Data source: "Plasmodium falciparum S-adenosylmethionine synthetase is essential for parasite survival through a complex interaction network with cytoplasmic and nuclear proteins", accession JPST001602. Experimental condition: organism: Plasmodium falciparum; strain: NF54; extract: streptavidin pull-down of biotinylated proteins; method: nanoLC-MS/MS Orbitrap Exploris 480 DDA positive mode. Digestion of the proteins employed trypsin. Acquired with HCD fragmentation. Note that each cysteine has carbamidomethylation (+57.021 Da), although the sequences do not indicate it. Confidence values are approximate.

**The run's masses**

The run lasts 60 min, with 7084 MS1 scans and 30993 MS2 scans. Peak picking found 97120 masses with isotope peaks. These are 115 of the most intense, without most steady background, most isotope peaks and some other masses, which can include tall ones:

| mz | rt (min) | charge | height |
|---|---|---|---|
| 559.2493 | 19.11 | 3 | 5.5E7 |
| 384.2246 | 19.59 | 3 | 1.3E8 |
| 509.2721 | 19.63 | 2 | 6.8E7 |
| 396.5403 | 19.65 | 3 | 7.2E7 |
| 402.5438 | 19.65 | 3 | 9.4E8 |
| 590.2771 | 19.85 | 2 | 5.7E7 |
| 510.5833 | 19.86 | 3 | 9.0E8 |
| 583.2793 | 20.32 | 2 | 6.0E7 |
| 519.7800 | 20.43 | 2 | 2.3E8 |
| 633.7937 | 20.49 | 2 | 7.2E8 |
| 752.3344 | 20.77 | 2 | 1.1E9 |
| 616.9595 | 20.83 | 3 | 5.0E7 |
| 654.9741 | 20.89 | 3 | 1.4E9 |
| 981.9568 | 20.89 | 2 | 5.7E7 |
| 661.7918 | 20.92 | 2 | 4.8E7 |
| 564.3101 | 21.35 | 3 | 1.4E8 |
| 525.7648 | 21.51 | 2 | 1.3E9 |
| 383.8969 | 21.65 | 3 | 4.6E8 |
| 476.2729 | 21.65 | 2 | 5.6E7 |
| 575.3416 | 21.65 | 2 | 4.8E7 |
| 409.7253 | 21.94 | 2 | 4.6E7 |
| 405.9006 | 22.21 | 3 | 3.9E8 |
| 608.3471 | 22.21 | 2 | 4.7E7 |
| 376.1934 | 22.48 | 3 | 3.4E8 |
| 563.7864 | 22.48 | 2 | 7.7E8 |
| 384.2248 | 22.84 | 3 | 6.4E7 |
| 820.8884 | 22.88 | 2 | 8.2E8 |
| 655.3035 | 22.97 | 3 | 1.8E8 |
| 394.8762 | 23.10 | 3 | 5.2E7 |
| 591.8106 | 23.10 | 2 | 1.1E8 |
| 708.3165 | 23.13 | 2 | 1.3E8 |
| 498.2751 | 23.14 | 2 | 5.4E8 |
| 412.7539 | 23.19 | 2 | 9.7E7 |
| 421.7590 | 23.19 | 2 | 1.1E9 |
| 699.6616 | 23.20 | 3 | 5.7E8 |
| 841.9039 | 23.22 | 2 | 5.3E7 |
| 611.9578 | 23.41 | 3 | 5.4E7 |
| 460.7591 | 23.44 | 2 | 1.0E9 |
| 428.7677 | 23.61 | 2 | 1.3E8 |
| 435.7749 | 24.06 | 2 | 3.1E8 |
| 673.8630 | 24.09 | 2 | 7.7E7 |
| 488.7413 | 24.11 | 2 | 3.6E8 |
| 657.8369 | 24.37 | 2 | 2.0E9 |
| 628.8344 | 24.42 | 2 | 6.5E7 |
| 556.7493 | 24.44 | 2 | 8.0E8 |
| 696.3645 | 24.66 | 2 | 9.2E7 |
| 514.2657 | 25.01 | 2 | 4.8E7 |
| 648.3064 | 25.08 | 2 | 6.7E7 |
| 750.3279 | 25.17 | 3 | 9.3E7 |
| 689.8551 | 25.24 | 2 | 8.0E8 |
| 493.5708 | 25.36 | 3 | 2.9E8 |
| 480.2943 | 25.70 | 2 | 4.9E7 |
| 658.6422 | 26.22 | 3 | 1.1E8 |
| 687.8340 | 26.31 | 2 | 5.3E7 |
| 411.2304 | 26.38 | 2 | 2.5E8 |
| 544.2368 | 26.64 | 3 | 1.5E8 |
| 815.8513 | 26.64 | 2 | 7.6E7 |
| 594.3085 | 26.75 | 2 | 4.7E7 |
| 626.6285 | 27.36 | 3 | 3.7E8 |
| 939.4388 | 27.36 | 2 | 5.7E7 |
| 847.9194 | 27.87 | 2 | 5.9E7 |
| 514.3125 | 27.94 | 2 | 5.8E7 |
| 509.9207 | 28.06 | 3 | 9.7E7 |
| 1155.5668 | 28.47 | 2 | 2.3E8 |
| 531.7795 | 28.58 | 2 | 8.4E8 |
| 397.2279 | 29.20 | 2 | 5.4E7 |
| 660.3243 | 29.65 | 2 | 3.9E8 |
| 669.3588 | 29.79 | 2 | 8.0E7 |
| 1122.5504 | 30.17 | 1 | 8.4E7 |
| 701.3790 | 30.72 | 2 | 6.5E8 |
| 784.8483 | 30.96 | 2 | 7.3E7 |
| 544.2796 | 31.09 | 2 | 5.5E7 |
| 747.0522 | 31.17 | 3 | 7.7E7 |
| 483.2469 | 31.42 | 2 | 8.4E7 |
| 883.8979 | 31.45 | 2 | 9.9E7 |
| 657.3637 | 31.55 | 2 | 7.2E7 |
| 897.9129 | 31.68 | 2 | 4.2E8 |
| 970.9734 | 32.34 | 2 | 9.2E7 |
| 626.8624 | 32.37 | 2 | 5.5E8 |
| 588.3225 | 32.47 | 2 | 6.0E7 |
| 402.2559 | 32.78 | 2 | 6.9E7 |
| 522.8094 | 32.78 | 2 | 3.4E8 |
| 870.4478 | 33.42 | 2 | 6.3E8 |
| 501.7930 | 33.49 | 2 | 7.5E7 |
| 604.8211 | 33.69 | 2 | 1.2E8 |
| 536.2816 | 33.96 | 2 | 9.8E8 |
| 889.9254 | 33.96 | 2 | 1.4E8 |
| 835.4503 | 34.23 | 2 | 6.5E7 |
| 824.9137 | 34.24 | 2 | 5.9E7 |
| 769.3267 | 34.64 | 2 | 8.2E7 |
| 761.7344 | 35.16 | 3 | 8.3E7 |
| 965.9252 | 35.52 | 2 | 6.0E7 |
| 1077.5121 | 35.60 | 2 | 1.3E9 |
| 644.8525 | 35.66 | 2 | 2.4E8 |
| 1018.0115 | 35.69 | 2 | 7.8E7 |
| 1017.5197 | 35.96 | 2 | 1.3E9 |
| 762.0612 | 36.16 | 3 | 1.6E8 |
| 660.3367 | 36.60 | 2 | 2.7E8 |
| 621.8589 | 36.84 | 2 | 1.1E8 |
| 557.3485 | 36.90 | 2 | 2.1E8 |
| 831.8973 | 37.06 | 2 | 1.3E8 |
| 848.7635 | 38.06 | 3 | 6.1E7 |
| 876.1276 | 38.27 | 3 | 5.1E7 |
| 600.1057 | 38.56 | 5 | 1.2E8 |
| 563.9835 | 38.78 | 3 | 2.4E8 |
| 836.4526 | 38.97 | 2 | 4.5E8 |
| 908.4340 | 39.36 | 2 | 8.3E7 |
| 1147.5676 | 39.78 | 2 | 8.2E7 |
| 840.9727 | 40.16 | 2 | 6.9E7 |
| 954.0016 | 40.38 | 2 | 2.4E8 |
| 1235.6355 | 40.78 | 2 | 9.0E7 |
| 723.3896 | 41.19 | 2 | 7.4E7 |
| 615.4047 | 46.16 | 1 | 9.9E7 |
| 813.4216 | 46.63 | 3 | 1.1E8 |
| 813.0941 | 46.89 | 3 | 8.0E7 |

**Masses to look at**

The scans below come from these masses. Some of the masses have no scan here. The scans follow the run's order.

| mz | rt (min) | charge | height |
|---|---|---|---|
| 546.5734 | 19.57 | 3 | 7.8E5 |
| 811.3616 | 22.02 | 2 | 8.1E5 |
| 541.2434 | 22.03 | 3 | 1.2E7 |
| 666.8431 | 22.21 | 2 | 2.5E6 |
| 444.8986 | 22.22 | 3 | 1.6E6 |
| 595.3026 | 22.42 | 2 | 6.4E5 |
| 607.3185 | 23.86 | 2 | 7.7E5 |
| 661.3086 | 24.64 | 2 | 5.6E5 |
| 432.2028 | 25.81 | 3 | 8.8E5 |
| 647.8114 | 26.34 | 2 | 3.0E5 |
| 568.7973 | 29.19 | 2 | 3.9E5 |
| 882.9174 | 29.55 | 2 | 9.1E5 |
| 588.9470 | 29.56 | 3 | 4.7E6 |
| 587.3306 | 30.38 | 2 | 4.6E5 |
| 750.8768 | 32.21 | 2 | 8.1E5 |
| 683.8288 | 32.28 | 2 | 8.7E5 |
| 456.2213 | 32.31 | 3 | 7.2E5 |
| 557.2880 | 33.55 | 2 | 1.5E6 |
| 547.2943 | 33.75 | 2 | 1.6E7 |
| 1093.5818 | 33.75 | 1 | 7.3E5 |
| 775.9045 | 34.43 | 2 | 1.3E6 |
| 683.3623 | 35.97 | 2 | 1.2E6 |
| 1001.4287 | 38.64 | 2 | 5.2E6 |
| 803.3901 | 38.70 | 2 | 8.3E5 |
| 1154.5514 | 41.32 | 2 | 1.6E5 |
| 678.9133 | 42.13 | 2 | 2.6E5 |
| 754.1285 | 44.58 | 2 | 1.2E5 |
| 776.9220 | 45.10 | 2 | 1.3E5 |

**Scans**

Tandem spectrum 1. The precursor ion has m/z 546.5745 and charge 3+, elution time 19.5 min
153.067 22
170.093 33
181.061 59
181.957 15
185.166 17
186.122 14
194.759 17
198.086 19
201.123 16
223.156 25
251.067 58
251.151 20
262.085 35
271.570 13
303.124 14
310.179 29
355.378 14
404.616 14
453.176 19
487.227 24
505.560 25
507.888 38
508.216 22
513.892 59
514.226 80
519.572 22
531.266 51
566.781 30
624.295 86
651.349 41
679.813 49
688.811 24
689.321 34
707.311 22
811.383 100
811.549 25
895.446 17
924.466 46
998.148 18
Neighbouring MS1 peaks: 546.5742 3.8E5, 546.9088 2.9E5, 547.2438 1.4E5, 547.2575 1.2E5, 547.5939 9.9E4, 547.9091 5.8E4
Identified fragments:
| m/z | ion |
|---|---|
| 651.349 | y5 |
| 811.383 | y6 +C |
| 924.466 | y7 +I |
| 531.266 | y8++ +H |
| 566.781 | y9++ +A |
| 624.295 | y10++ +D |
| 688.811 | y11++ +E |
| 262.085 | b2 +NM(+15.99) |
| 679.813 | y11-H2O++ |
| 198.086 | b2-CH4SO |
| 453.176 | EDAH internal |
Assignment: NM(+15.99)EDAHICYNNLK, almost certain

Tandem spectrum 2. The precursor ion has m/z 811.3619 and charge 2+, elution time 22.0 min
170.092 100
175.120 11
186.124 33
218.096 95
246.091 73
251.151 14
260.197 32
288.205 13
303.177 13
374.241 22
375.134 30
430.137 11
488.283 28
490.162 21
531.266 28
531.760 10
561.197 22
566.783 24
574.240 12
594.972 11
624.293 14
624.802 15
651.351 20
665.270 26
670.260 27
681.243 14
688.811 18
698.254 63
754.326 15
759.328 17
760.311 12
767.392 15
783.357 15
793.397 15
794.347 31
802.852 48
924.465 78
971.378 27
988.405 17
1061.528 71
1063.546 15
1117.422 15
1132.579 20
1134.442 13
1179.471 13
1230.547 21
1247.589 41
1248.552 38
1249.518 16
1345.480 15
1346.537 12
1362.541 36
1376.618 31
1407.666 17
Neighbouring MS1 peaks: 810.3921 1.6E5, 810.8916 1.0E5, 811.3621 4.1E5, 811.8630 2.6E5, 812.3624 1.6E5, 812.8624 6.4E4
Compared with scan 1, the neutral mass is about 15.99 Da lighter. The peaks in common include that scan's y5, y7, y8++, y9++, y10++ and y11++. Moved by the same mass: that scan's b2 to 246.091.
Identified fragments:
| m/z | ion |
|---|---|
| 260.197 | y2 +LK |
| 374.241 | y3 +N |
| 488.283 | y4 +N |
| 651.351 | y5 +Y |
| 924.465 | y7 +IC |
| 1061.528 | y8 +H |
| 531.266 | y8++ |
| 1132.579 | y9 +A |
| 566.783 | y9++ |
| 1247.589 | y10 +D |
| 624.293 | y10++ |
| 1376.618 | y11 +E |
| 688.811 | y11++ |
| 754.326 | y12++ +M |
| 246.091 | b2 +NM |
| 375.134 | b3 +E |
| 490.162 | b4 +D |
| 561.197 | b5 +A |
| 698.254 | b6 +H |
| 971.378 | b8 +IC |
| 1134.442 | b9 +Y |
| 1362.541 | b11 +NN |
| 794.347 | y6-NH3 |
| 1230.547 | y10-NH3 |
| 681.243 | b6-NH3 |
| 1117.422 | b9-NH3 |
| 1345.480 | b11-NH3 |
| 218.096 | a2 |
| 670.260 | a6 |
| 802.852 | precursor-NH3++ |
| 251.151 | HI internal |
Assignment: NMEDAHICYNNLK, almost certain

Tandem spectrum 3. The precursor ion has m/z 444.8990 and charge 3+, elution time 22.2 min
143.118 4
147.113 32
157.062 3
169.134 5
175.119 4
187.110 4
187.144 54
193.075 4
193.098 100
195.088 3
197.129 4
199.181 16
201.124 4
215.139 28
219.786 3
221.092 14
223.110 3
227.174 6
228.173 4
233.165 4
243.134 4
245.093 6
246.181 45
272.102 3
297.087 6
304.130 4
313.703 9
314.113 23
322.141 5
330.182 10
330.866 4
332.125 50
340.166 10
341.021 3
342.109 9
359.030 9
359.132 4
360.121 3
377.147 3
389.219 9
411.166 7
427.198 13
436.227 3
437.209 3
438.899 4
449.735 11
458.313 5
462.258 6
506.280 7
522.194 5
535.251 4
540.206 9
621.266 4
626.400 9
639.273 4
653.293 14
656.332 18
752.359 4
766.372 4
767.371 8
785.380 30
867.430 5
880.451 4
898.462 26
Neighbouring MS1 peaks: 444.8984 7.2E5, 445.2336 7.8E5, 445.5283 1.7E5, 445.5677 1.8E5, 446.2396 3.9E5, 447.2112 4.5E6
Identified fragments:
| m/z | ion |
|---|---|
| 147.113 | y1 +K |
| 246.181 | y2 +V |
| 462.258 | y4 +TD |
| 656.332 | y6 +GH |
| 785.380 | y7 +E |
| 898.462 | y8 +I |
| 449.735 | y8++ |
| 506.280 | y9++ +L |
| 221.092 | b2 +GY |
| 322.141 | b3 +T |
| 436.227 | b8++ |
| 228.173 | y2-H2O |
| 767.371 | y7-H2O |
| 880.451 | y8-H2O |
| 304.130 | b3-H2O |
| 535.251 | b10-H2O++ |
| 193.098 | a2 |
| 438.899 | precursor-H2O+++ |
| 187.144 | TL-CO internal |
| 195.088 | GH internal |
| 197.129 | TL-H2O internal |
| 199.181 | LI-CO internal |
| 215.139 | TL internal |
| 227.174 | LI internal |
| 243.134 | IE internal |
| 411.166 | GHTD internal |
Assignment: GYTLIEGHTDVK, almost certain

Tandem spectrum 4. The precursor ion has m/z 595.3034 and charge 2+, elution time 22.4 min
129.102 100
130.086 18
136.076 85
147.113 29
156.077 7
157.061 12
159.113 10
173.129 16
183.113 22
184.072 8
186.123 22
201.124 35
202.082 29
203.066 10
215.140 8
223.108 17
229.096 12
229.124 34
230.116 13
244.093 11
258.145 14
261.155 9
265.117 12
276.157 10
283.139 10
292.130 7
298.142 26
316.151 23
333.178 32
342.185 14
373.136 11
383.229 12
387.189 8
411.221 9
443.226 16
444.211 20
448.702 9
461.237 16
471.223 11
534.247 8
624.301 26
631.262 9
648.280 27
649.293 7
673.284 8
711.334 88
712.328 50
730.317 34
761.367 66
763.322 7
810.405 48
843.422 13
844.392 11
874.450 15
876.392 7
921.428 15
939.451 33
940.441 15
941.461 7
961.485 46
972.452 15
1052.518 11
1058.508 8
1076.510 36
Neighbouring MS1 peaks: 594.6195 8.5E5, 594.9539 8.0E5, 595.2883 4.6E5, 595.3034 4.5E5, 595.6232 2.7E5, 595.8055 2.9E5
Identified fragments:
| m/z | ion |
|---|---|
| 147.113 | y1 +K |
| 276.157 | y2 +E |
| 534.247 | y4 +EE |
| 648.280 | y5 +N |
| 761.367 | y6 +I |
| 874.450 | y7 +I |
| 961.485 | y8 +S |
| 1076.510 | y9 +D |
| 316.151 | b3 +IDS |
| 129.102 | y1-H2O |
| 130.086 | y1-NH3 |
| 258.145 | y2-H2O |
| 387.189 | y3-H2O |
| 631.262 | y5-NH3 |
| 1058.508 | y9-H2O |
| 298.142 | b3-H2O |
| 411.221 | b4-H2O |
| 201.124 | a2 |
| 373.136 | NEE internal |
Assignment: IDSIINEEEK, almost certain
Likely interfering peptide: GGSDGKPMIEVSYQGEK [z=3] - b3 202.082, y3 333.178, y4 461.237, y5 624.301, y6 711.334, b8 730.317, y7 810.405, b10 972.452

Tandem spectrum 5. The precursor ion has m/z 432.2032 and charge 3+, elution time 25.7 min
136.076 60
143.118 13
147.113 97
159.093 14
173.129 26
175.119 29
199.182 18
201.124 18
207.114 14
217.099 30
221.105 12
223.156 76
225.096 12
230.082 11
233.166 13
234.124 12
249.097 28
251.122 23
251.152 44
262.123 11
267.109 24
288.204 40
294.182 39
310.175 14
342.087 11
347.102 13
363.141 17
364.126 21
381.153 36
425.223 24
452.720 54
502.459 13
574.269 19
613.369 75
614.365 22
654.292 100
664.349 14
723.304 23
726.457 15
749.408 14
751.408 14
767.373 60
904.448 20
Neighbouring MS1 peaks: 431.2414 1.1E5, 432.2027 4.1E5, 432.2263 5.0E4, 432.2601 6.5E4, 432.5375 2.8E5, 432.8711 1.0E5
Identified fragments:
| m/z | ion |
|---|---|
| 147.113 | y1 +K |
| 294.182 | y2 +F |
| 425.223 | y3 +M |
| 654.292 | y6 +GGD |
| 767.373 | y7 +I |
| 904.448 | y8 +H |
| 452.720 | y8++ |
| 574.269 | y10++ +NE |
| 262.123 | b2 +FN |
| 234.124 | a2 |
| 363.141 | NEH-H2O internal |
| 381.153 | NEH internal |
Assignment: FNEHIGGDMFK, almost certain

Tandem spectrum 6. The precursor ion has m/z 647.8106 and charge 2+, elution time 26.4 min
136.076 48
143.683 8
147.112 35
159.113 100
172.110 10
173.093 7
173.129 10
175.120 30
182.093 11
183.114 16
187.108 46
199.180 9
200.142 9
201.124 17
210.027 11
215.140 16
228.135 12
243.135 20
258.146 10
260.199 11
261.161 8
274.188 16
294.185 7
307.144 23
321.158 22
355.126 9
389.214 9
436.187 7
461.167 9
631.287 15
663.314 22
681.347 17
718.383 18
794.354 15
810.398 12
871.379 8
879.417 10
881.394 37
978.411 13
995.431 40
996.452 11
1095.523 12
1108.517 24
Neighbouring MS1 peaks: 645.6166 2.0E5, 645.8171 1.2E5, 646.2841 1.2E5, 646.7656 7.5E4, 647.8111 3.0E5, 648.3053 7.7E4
Identified fragments:
| m/z | ion |
|---|---|
| 147.112 | y1 +K |
| 307.144 | y2 +C |
| 436.187 | y3 +E |
| 663.314 | y5 +NL |
| 794.354 | y6 +M |
| 881.394 | y7 +S |
| 995.431 | y8 +N |
| 1108.517 | y9 +L |
| 187.108 | b2 +SV |
| 978.411 | y8-NH3 |
| 159.113 | a2 |
| 200.142 | LN-CO internal |
| 215.140 | LE-CO internal |
| 228.135 | LN internal |
| 243.135 | LE internal |
Assignment: SVLNSMNLECK, almost certain

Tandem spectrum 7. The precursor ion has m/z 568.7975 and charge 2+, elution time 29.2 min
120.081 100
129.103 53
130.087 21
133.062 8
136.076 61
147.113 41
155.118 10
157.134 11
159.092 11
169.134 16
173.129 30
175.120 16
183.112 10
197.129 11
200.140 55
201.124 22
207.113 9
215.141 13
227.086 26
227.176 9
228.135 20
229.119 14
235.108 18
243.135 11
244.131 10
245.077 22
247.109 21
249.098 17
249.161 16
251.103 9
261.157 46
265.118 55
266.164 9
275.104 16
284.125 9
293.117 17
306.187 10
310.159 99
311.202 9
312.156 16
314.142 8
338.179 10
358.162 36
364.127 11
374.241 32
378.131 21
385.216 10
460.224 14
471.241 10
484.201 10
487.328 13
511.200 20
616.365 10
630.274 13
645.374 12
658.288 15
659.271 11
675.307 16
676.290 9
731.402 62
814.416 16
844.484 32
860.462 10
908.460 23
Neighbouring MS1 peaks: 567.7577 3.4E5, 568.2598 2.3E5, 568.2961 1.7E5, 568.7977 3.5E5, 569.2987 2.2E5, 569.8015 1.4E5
Identified fragments:
| m/z | ion |
|---|---|
| 147.113 | y1 +K |
| 261.157 | y2 +N |
| 374.241 | y3 +L |
| 487.328 | y4 +I |
| 616.365 | y5 +E |
| 731.402 | y6 +D |
| 844.484 | y7 +I |
| 293.117 | b2 +EY |
| 129.103 | y1-H2O |
| 130.087 | y1-NH3 |
| 244.131 | y2-NH3 |
| 275.104 | b2-H2O |
| 265.118 | a2 |
| 358.162 | IDE internal |
| 136.076 | imm(Y) |
Assignment: EYIDEILNK, almost certain

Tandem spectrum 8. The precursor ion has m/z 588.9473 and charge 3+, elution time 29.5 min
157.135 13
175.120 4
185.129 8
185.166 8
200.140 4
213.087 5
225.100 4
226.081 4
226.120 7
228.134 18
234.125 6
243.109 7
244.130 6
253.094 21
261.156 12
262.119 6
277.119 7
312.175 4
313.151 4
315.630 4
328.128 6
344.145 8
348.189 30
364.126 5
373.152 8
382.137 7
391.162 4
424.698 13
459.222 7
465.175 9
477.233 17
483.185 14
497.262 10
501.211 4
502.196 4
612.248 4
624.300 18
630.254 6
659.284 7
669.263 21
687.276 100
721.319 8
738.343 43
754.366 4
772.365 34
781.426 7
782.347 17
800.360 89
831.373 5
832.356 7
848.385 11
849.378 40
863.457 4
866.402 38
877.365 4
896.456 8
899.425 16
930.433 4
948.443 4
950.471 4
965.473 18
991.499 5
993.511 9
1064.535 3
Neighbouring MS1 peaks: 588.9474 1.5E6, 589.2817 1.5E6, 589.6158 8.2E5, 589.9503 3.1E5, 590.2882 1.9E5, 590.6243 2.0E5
Identified fragments:
| m/z | ion |
|---|---|
| 261.156 | y2 +NK |
| 348.189 | y3 +S |
| 477.233 | y4 +E |
| 624.300 | y5 +F |
| 738.343 | y6 +N |
| 866.402 | y7 +Q |
| 965.473 | y8 +V |
| 253.094 | b2 +HD |
| 382.137 | b3 +E |
| 483.185 | b4 +T |
| 630.254 | b5 +F |
| 315.630 | b5++ |
| 687.276 | b6 +G |
| 344.145 | b6++ |
| 800.360 | b7 +L |
| 899.425 | b8 +V |
| 244.130 | y2-NH3 |
| 459.222 | y4-H2O |
| 721.319 | y6-NH3 |
| 848.385 | y7-H2O |
| 849.378 | y7-NH3 |
| 424.698 | y7-H2O++ |
| 948.443 | y8-NH3 |
| 364.126 | b3-H2O |
| 465.175 | b4-H2O |
| 612.248 | b5-H2O |
| 669.263 | b6-H2O |
| 782.347 | b7-H2O |
| 225.100 | a2 |
| 659.284 | a6 |
| 772.365 | a7 |
| 200.140 | VQ-CO internal |
| 228.134 | VQ internal |
| 234.125 | NF-CO internal |
| 243.109 | QN internal |
| 262.119 | NF internal |
| 277.119 | FE internal |
| 373.152 | NFE-H2O internal |
| 391.162 | NFE internal |
Assignment: HDETFGLVQNFESNK, almost certain

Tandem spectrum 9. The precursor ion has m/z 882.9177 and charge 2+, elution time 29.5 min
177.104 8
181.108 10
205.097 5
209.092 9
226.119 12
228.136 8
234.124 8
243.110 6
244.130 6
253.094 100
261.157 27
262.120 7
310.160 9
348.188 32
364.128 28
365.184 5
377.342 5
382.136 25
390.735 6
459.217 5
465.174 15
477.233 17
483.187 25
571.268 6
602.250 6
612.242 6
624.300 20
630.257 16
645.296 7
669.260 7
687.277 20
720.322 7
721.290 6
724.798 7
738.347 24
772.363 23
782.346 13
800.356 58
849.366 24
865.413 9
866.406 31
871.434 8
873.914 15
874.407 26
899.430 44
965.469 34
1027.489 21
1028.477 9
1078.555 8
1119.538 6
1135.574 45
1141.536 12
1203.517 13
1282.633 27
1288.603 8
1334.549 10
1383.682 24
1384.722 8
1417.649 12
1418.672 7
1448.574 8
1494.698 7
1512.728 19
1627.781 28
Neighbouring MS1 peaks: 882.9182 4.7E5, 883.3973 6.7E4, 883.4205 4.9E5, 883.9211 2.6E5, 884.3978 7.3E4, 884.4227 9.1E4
The same neutral mass as scan 8, at another charge and at about the same time. Shared peaks include scan 8's b8, y2, y3, y4, y5, y6, y7 and y8.
Identified fragments:
| m/z | ion |
|---|---|
| 261.157 | y2 +NK |
| 348.188 | y3 +S |
| 477.233 | y4 +E |
| 624.300 | y5 +F |
| 738.347 | y6 +N |
| 866.406 | y7 +Q |
| 965.469 | y8 +V |
| 1078.555 | y9 +L |
| 1135.574 | y10 +G |
| 1282.633 | y11 +F |
| 1383.682 | y12 +T |
| 1512.728 | y13 +E |
| 1627.781 | y14 +D |
| 253.094 | b2 +HD |
| 382.136 | b3 +E |
| 483.187 | b4 +T |
| 630.257 | b5 +F |
| 687.277 | b6 +G |
| 800.356 | b7 +L |
| 899.430 | b8 +V |
| 1027.489 | b9 +Q |
| 1141.536 | b10 +N |
| 571.268 | b10++ |
| 1288.603 | b11 +F |
| 1417.649 | b12 +E |
| 244.130 | y2-NH3 |
| 459.217 | y4-H2O |
| 720.322 | y6-H2O |
| 849.366 | y7-NH3 |
| 364.128 | b3-H2O |
| 465.174 | b4-H2O |
| 612.242 | b5-H2O |
| 669.260 | b6-H2O |
| 782.346 | b7-H2O |
| 772.363 | a7 |
| 871.434 | a8 |
| 873.914 | precursor-H2O++ |
| 874.407 | precursor-NH3++ |
| 177.104 | FG-CO internal |
| 205.097 | FG internal |
| 228.136 | VQ internal |
| 234.124 | NF-CO internal |
| 243.110 | QN internal |
| 262.120 | NF internal |
Assignment: HDETFGLVQNFESNK, almost certain

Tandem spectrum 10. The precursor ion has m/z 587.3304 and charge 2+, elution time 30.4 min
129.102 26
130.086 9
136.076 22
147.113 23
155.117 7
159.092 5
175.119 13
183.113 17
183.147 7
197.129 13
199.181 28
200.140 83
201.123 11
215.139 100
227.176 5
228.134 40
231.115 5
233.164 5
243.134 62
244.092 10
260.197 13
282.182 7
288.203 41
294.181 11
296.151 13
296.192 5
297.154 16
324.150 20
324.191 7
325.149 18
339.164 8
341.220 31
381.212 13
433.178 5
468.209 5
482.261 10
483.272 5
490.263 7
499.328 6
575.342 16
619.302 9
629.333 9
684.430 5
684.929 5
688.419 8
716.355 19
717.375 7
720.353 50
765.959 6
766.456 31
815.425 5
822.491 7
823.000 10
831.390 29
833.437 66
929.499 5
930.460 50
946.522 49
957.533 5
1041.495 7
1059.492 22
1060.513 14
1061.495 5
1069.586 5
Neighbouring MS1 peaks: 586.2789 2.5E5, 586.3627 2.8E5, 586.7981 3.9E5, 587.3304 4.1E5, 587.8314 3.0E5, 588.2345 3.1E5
Identified fragments:
| m/z | ion |
|---|---|
| 175.119 | y1 +R |
| 288.203 | y2 +L |
| 490.263 | y4 +SD |
| 619.302 | y5 +E |
| 720.353 | y6 +T |
| 833.437 | y7 +L |
| 946.522 | y8 +L |
| 228.134 | b2 +NL |
| 341.220 | b3 +L |
| 815.425 | y7-H2O |
| 929.499 | y8-NH3 |
| 324.191 | b3-NH3 |
| 200.140 | a2 |
Assignment: NLLLTESDLR, almost certain

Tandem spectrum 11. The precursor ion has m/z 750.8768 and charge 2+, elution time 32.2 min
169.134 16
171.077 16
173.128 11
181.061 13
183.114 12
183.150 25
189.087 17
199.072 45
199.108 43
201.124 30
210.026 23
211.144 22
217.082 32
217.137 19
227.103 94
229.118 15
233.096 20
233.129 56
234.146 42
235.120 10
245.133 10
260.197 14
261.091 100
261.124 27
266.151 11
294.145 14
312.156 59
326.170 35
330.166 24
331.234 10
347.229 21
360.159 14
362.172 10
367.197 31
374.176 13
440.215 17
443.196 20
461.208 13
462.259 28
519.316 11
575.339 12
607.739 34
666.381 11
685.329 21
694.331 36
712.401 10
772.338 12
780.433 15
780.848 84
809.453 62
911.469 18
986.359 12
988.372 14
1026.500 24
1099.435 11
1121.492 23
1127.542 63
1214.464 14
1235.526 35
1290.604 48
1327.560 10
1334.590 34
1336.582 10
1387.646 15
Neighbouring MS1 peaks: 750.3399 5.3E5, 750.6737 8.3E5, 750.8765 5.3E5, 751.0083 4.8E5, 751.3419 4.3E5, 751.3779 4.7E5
Identified fragments:
| m/z | ion |
|---|---|
| 260.197 | y2 +IK |
| 331.234 | y3 +A |
| 519.316 | y5 +ST |
| 666.381 | y6 +F |
| 780.433 | y7 +N |
| 911.469 | y8 +M |
| 1026.500 | y9 +D |
| 1127.542 | y10 +T |
| 1290.604 | y11 +Y |
| 1387.646 | y12 +P |
| 694.331 | y12++ |
| 211.144 | b2 +IP |
| 685.329 | y12-H2O++ |
| 183.150 | a2 |
Assignment: IPYTDMNFSTAIK, almost certain

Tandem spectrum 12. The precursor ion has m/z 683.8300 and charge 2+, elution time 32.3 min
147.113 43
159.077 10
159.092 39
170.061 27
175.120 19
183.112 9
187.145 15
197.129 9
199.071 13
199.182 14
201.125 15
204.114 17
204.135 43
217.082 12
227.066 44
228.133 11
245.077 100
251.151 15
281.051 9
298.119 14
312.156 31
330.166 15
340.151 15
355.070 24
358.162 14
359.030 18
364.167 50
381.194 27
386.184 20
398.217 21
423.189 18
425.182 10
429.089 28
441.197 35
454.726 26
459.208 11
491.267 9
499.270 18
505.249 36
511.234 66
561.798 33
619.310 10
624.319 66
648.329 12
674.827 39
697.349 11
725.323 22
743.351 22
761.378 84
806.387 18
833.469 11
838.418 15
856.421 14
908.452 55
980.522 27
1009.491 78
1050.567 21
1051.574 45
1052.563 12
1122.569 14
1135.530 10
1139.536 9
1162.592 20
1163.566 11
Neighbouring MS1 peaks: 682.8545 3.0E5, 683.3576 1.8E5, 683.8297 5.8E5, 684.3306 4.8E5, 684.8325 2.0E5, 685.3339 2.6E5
Identified fragments:
| m/z | ion |
|---|---|
| 147.113 | y1 +K |
| 204.135 | y2 +G |
| 364.167 | y3 +C |
| 511.234 | y4 +F |
| 624.319 | y5 +L |
| 761.378 | y6 +H |
| 381.194 | y6++ |
| 908.452 | y7 +F |
| 454.726 | y7++ |
| 1009.491 | y8 +T |
| 505.249 | y8++ |
| 1122.569 | y9 +I |
| 561.798 | y9++ |
| 619.310 | y10++ +D |
| 245.077 | b2 +ED |
| 358.162 | b3 +I |
| 459.208 | b4 +T |
| 856.421 | b7 +FHL |
| 227.066 | b2-H2O |
| 340.151 | b3-H2O |
| 441.197 | b4-H2O |
| 725.323 | b6-H2O |
| 838.418 | b7-H2O |
| 217.082 | a2 |
| 330.166 | a3 |
| 674.827 | precursor-H2O++ |
| 251.151 | HL internal |
| 386.184 | TFH internal |
| 398.217 | FHL internal |
| 499.270 | ITFH internal |
Assignment: EDITFHLFCGK, almost certain

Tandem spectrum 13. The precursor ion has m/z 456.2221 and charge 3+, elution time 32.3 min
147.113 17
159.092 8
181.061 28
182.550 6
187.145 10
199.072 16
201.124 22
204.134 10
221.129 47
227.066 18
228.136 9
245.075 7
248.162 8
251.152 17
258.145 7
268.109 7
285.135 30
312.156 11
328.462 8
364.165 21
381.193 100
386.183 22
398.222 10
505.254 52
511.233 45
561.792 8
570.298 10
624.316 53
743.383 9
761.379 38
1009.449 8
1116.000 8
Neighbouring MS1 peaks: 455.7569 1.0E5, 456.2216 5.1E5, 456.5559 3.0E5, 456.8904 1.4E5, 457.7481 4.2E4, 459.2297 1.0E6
The same neutral mass as scan 12, in a different charge state and at about the same time. The peaks in common include scan 12's y2, y3, y4, y5, y6, y6++, y8++ and y9++.
Identified fragments:
| m/z | ion |
|---|---|
| 147.113 | y1 +K |
| 204.134 | y2 +G |
| 364.165 | y3 +C |
| 511.233 | y4 +F |
| 624.316 | y5 +L |
| 761.379 | y6 +H |
| 381.193 | y6++ |
| 505.254 | y8++ +TF |
| 561.792 | y9++ +I |
| 245.075 | b2 +ED |
| 227.066 | b2-H2O |
| 251.152 | HL internal |
| 285.135 | FH internal |
| 386.183 | TFH internal |
Assignment: EDITFHLFCGK, almost certain

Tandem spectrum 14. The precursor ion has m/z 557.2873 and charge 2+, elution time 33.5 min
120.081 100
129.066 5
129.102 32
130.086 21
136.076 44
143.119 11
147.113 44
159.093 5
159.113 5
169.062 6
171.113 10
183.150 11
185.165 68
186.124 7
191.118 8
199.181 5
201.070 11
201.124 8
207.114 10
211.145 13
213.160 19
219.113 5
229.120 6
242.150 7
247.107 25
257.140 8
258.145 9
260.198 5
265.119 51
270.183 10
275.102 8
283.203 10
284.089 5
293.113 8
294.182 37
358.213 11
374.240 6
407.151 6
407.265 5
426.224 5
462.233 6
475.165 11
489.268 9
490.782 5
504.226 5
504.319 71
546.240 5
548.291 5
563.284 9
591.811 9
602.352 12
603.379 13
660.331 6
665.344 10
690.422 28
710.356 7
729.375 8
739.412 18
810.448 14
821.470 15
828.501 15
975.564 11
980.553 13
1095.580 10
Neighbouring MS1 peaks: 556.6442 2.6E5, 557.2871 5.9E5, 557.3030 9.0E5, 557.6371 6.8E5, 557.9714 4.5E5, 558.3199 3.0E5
Identified fragments:
| m/z | ion |
|---|---|
| 147.113 | y1 +K |
| 294.182 | y2 +F |
| 407.265 | y3 +I |
| 504.319 | y4 +P |
| 603.379 | y5 +V |
| 690.422 | y6 +S |
| 821.470 | y7 +M |
| 293.113 | b2 +EY |
| 129.102 | y1-H2O |
| 130.086 | y1-NH3 |
| 275.102 | b2-H2O |
| 265.119 | a2 |
| 183.150 | PI-CO internal |
| 211.145 | PI internal |
| 358.213 | PIF internal |
| 120.081 | imm(F) |
| 136.076 | imm(Y) |
Assignment: EYMSVPIFK, almost certain

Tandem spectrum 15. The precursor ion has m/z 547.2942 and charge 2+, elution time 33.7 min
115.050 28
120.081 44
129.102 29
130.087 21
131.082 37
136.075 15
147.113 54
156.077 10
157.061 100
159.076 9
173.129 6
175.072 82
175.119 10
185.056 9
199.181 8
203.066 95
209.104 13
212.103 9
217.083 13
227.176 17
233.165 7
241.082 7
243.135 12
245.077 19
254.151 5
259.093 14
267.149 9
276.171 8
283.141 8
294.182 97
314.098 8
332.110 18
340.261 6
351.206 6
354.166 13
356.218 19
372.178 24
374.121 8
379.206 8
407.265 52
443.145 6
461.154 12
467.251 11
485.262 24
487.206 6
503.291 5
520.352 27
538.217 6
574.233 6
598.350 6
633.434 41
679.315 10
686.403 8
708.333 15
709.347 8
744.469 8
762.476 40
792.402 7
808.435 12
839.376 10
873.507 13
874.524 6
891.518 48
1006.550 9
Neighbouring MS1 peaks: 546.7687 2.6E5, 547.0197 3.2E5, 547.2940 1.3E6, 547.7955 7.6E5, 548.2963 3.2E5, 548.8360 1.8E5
Identified fragments:
| m/z | ion |
|---|---|
| 147.113 | y1 +K |
| 294.182 | y2 +F |
| 407.265 | y3 +I |
| 520.352 | y4 +L |
| 633.434 | y5 +L |
| 762.476 | y6 +E |
| 891.518 | y7 +E |
| 1006.550 | y8 +D |
| 203.066 | b2 +SD |
| 332.110 | b3 +E |
| 461.154 | b4 +E |
| 574.233 | b5 +L |
| 129.102 | y1-H2O |
| 130.087 | y1-NH3 |
| 276.171 | y2-H2O |
| 744.469 | y6-H2O |
| 873.507 | y7-H2O |
| 185.056 | b2-H2O |
| 314.098 | b3-H2O |
| 443.145 | b4-H2O |
| 175.072 | a2 |
| 199.181 | LL-CO internal |
| 217.083 | DE-CO internal |
| 227.176 | LL internal |
| 241.082 | EE-H2O internal |
| 243.135 | EL internal |
| 245.077 | DE internal |
| 259.093 | EE internal |
| 340.261 | LLI internal |
| 354.166 | EEL-H2O internal |
| 356.218 | ELL internal |
| 372.178 | EEL internal |
| 374.121 | DEE internal |
| 485.262 | EELL internal |
| 487.206 | DEEL internal |
| 120.081 | imm(F) |
Assignment: SDEELLIFK, almost certain

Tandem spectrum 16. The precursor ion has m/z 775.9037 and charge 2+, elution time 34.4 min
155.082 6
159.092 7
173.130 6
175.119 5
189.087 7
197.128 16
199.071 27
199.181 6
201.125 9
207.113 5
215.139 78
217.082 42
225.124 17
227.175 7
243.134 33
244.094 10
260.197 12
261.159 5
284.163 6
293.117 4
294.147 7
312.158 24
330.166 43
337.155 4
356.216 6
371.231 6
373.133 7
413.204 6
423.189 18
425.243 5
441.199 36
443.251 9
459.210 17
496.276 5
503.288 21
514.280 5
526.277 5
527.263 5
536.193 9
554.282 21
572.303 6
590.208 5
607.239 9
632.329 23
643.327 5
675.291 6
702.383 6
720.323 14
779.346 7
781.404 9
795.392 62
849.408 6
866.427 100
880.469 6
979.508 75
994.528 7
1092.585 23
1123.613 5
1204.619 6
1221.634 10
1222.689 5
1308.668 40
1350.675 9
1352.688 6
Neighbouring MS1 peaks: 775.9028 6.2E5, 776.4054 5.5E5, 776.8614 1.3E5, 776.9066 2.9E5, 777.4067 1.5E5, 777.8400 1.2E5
Identified fragments:
| m/z | ion |
|---|---|
| 260.197 | y2 +IK |
| 503.288 | y4 +NE |
| 632.329 | y5 +E |
| 795.392 | y6 +Y |
| 866.427 | y7 +A |
| 979.508 | y8 +L |
| 1092.585 | y9 +L |
| 1221.634 | y10 +E |
| 1308.668 | y11 +S |
| 243.134 | b2 +EL |
| 330.166 | b3 +S |
| 459.210 | b4 +E |
| 572.303 | b5 +L |
| 371.231 | y3-H2O |
| 849.408 | y7-NH3 |
| 1204.619 | y10-NH3 |
| 702.383 | y12-H2O++ |
| 225.124 | b2-H2O |
| 312.158 | b3-H2O |
| 441.199 | b4-H2O |
| 554.282 | b5-H2O |
| 215.139 | a2 |
| 173.130 | LS-CO internal |
| 189.087 | SE-CO internal |
| 199.071 | SE-H2O internal |
| 199.181 | LL-CO internal |
| 201.125 | LS internal |
| 217.082 | SE internal |
| 227.175 | LL internal |
| 244.094 | EN internal |
| 356.216 | ELL internal |
| 373.133 | ENE internal |
| 443.251 | LSEL internal |
Assignment: ELSELLAYENEIK, almost certain

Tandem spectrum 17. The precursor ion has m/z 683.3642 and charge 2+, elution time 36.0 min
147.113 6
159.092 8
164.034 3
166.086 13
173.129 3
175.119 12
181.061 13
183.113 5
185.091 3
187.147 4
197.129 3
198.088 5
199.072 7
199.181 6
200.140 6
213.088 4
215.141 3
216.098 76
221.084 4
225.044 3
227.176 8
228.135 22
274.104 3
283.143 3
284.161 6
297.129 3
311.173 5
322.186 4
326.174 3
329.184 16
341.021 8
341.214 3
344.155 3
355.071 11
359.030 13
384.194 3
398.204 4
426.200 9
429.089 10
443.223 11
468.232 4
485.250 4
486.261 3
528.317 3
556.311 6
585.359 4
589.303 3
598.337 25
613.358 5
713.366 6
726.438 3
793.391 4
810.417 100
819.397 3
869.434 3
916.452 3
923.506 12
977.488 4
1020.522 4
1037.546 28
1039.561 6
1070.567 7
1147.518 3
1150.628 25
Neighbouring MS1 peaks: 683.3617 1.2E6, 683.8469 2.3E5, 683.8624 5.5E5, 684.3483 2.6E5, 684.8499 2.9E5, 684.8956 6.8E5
Identified fragments:
| m/z | ion |
|---|---|
| 175.119 | y1 +R |
| 322.186 | y2 +F |
| 485.250 | y3 +Y |
| 598.337 | y4 +I |
| 713.366 | y5 +D |
| 810.417 | y6 +P |
| 923.506 | y7 +I |
| 1037.546 | y8 +N |
| 1150.628 | y9 +L |
| 216.098 | b2 +SQ |
| 329.184 | b3 +L |
| 443.223 | b4 +N |
| 556.311 | b5 +I |
| 468.232 | y3-NH3 |
| 793.391 | y6-NH3 |
| 1020.522 | y8-NH3 |
| 198.088 | b2-H2O |
| 199.072 | b2-NH3 |
| 311.173 | b3-H2O |
| 426.200 | b4-NH3 |
| 528.317 | a5 |
| 185.091 | PD-CO internal |
| 200.140 | LN-CO internal |
| 213.088 | PD internal |
| 228.135 | LN internal |
| 326.174 | IPD internal |
Assignment: SQLNIPDIYFR, almost certain

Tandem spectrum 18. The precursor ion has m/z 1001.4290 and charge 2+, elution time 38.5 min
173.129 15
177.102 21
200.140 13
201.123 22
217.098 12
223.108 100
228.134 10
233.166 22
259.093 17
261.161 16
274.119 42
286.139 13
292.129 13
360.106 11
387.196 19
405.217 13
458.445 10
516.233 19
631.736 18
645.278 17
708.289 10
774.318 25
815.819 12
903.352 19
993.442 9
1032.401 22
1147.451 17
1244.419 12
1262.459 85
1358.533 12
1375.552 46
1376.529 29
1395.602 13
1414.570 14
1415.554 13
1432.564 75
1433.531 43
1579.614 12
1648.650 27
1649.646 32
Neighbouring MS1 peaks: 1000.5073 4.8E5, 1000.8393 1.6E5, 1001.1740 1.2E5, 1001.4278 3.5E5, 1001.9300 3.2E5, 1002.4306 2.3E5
Identified fragments:
| m/z | ion |
|---|---|
| 223.108 | y2 +FG |
| 516.233 | b4 |
| 645.278 | b5 +E |
| 774.318 | b6 +E |
| 903.352 | b7 +E |
| 1032.401 | b8 +E |
| 1262.459 | b10 +DD |
| 631.736 | b10++ |
| 1375.552 | b11 +L |
| 1432.564 | b12 +G |
| 1579.614 | b13 +F |
| 405.217 | y4-H2O |
| 1358.533 | b11-NH3 |
| 1414.570 | b12-H2O |
| 1415.554 | b12-NH3 |
| 1648.650 | b14-H2O |
| 1649.646 | b14-NH3 |
| 173.129 | SL-CO internal |
| 201.123 | SL internal |
| 233.166 | LF-CO internal |
| 259.093 | EE internal |
| 261.161 | LF internal |
| 274.119 | GFS-H2O internal |
| 286.139 | DLG internal |
| 292.129 | GFS internal |
| 360.106 | EDD internal |
Assignment: KEEEEEEEDDLGFSLFG, almost certain

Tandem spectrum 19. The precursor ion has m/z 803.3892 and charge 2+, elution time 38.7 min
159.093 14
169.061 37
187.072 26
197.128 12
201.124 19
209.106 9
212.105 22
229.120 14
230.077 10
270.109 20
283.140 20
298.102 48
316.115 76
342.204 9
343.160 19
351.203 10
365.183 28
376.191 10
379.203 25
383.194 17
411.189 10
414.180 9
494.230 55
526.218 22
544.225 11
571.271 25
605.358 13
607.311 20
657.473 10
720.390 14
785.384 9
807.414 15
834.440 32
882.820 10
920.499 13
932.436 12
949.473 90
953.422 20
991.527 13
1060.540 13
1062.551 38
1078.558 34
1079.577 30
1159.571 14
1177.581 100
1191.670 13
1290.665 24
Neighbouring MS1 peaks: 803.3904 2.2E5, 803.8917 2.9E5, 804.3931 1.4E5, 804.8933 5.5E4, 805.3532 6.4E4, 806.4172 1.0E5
Identified fragments:
| m/z | ion |
|---|---|
| 379.203 | y3 +TMK |
| 494.230 | y4 +D |
| 607.311 | y5 +I |
| 720.390 | y6 +L |
| 834.440 | y7 +N |
| 949.473 | y8 +D |
| 1062.551 | y9 +I |
| 1177.581 | y10 +D |
| 1290.665 | y11 +I |
| 187.072 | b2 +EG |
| 316.115 | b3 +E |
| 544.225 | b5 +ID |
| 932.436 | y8-NH3 |
| 1159.571 | y10-H2O |
| 169.061 | b2-H2O |
| 298.102 | b3-H2O |
| 411.189 | b4-H2O |
| 526.218 | b5-H2O |
| 201.124 | ID-CO internal |
| 229.120 | ID internal |
| 230.077 | DN internal |
| 342.204 | IDI internal |
| 343.160 | IDN internal |
Assignment: EGEIDIDNLIDTMK, almost certain

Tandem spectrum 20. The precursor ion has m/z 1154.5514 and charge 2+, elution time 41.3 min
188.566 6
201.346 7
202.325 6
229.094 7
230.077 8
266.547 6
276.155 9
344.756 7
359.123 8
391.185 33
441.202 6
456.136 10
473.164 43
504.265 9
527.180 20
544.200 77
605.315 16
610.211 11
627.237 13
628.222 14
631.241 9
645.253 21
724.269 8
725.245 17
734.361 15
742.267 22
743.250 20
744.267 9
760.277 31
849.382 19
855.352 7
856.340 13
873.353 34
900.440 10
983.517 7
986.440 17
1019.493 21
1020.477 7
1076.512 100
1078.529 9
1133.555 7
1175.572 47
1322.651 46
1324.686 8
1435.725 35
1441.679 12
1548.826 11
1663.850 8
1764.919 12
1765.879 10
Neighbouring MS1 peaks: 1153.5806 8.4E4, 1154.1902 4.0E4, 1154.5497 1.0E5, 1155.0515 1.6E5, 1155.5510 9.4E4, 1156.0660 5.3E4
Identified fragments:
| m/z | ion |
|---|---|
| 276.155 | y2 +EK |
| 391.185 | y3 +D |
| 504.265 | y4 +I |
| 605.315 | y5 +T |
| 734.361 | y6 +E |
| 849.382 | y7 +D |
| 1019.493 | y9 +GI |
| 1076.512 | y10 +G |
| 1175.572 | y11 +V |
| 1322.651 | y12 +F |
| 1435.725 | y13 +L |
| 1548.826 | y14 +I |
| 1663.850 | y15 +D |
| 1764.919 | y16 +T |
| 359.123 | b3 +(+42.01)-SDN |
| 473.164 | b4 +N |
| 544.200 | b5 +A |
| 645.253 | b6 +T |
| 760.277 | b7 +D |
| 873.353 | b8 +I |
| 986.440 | b9 +L |
| 456.136 | b4-NH3 |
| 527.180 | b5-NH3 |
| 627.237 | b6-H2O |
| 628.222 | b6-NH3 |
| 742.267 | b7-H2O |
| 743.250 | b7-NH3 |
| 855.352 | b8-H2O |
| 856.340 | b8-NH3 |
| 1441.679 | b14-H2O |
| 229.094 | NN internal |
| 230.077 | DN internal |
Assignment: (+42.01)-SDNNATDILFVGGIDETIDEK, almost certain

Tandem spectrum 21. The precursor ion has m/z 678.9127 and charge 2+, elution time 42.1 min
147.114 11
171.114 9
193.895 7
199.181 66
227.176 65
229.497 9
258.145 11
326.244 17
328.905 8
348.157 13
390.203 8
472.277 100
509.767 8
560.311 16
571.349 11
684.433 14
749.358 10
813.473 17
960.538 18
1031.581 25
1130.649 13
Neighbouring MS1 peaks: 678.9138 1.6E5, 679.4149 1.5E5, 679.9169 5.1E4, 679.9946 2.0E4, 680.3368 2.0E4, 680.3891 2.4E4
Identified fragments:
| m/z | ion |
|---|---|
| 147.114 | y1 +K |
| 472.277 | y4 +PVE |
| 571.349 | y5 +V |
| 684.433 | y6 +L |
| 813.473 | y7 +E |
| 960.538 | y8 +F |
| 1031.581 | y9 +A |
| 1130.649 | y10 +V |
| 227.176 | b2 +LL |
| 326.244 | b3 +V |
| 258.145 | y2-H2O |
| 199.181 | a2 |
| 171.114 | VA internal |
| 348.157 | AFE internal |
| 390.203 | FEL internal |
Assignment: LLVAFELVPVEK, almost certain

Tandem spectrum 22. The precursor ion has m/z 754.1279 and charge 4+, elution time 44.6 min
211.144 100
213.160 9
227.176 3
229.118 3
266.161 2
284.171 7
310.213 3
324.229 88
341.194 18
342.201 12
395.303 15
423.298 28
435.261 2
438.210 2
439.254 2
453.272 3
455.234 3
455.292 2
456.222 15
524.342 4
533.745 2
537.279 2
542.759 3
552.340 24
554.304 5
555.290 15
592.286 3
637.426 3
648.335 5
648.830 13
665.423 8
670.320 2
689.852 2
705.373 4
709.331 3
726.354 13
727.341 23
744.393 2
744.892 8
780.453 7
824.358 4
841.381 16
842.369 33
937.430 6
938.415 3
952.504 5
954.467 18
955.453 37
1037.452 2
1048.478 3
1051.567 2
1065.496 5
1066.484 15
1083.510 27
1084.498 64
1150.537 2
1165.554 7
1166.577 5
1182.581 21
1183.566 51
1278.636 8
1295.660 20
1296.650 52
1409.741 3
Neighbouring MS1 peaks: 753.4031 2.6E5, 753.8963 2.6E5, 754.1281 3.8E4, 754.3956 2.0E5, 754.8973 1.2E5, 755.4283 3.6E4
Identified fragments:
| m/z | ion |
|---|---|
| 1084.498 | y7 |
| 542.759 | y7++ |
| 1183.566 | y8 +V |
| 592.286 | y8++ |
| 1296.650 | y9 +L |
| 648.830 | y9++ |
| 1409.741 | y10 +L |
| 705.373 | y10++ |
| 1066.484 | y7-H2O |
| 533.745 | y7-H2O++ |
| 1165.554 | y8-H2O |
| 1278.636 | y9-H2O |
| 670.320 | b12-NH3++ |
Assignment: ELSLSPGCWARVSCLLVYYKEYYR as its M+1 isotope, about even

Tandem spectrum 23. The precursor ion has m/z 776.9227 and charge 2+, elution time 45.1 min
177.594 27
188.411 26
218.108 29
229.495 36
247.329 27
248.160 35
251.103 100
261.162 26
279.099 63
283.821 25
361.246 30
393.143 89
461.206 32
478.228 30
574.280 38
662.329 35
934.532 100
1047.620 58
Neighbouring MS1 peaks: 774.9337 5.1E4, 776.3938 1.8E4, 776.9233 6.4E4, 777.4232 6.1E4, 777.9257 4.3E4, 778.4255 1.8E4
Identified fragments:
| m/z | ion |
|---|---|
| 248.160 | y2 +TK |
| 361.246 | y3 +L |
| 934.532 | y8 |
| 1047.620 | y9 +I |
| 279.099 | b2 +DY |
| 393.143 | b3 +N |
| 251.103 | a2 |
| 461.206 | IMDT internal |
Assignment: DYNLIMDTLILTK, almost certain

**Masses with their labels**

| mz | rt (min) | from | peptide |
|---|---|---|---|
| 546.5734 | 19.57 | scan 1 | NM(+15.99)EDAHICYNNLK |
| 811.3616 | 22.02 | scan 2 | NMEDAHICYNNLK |
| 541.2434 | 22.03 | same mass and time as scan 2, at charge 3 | NMEDAHICYNNLK |
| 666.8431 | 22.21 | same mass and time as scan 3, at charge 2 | GYTLIEGHTDVK |
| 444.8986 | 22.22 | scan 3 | GYTLIEGHTDVK |
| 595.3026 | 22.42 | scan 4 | IDSIINEEEK |
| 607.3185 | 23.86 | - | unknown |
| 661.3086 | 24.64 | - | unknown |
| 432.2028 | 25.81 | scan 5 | FNEHIGGDMFK |
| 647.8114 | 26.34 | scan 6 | SVLNSMNLECK |
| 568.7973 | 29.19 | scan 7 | EYIDEILNK |
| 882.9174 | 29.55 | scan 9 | HDETFGLVQNFESNK |
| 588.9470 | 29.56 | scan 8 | HDETFGLVQNFESNK |
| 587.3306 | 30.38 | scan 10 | NLLLTESDLR |
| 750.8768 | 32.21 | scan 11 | IPYTDMNFSTAIK |
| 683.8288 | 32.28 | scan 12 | EDITFHLFCGK |
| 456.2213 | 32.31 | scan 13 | EDITFHLFCGK |
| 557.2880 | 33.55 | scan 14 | EYMSVPIFK |
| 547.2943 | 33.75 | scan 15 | SDEELLIFK |
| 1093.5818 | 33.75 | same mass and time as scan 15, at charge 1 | SDEELLIFK |
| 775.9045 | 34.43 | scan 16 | ELSELLAYENEIK |
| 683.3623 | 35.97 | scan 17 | SQLNIPDIYFR |
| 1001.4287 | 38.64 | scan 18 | KEEEEEEEDDLGFSLFG |
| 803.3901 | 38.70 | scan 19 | EGEIDIDNLIDTMK |
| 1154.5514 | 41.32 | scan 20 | (+42.01)-SDNNATDILFVGGIDETIDEK |
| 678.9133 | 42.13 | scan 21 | LLVAFELVPVEK |
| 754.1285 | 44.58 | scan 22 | ELSLSPGCWARVSCLLVYYKEYYR as its M+1 isotope (uncertain) |
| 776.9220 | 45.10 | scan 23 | DYNLIMDTLILTK |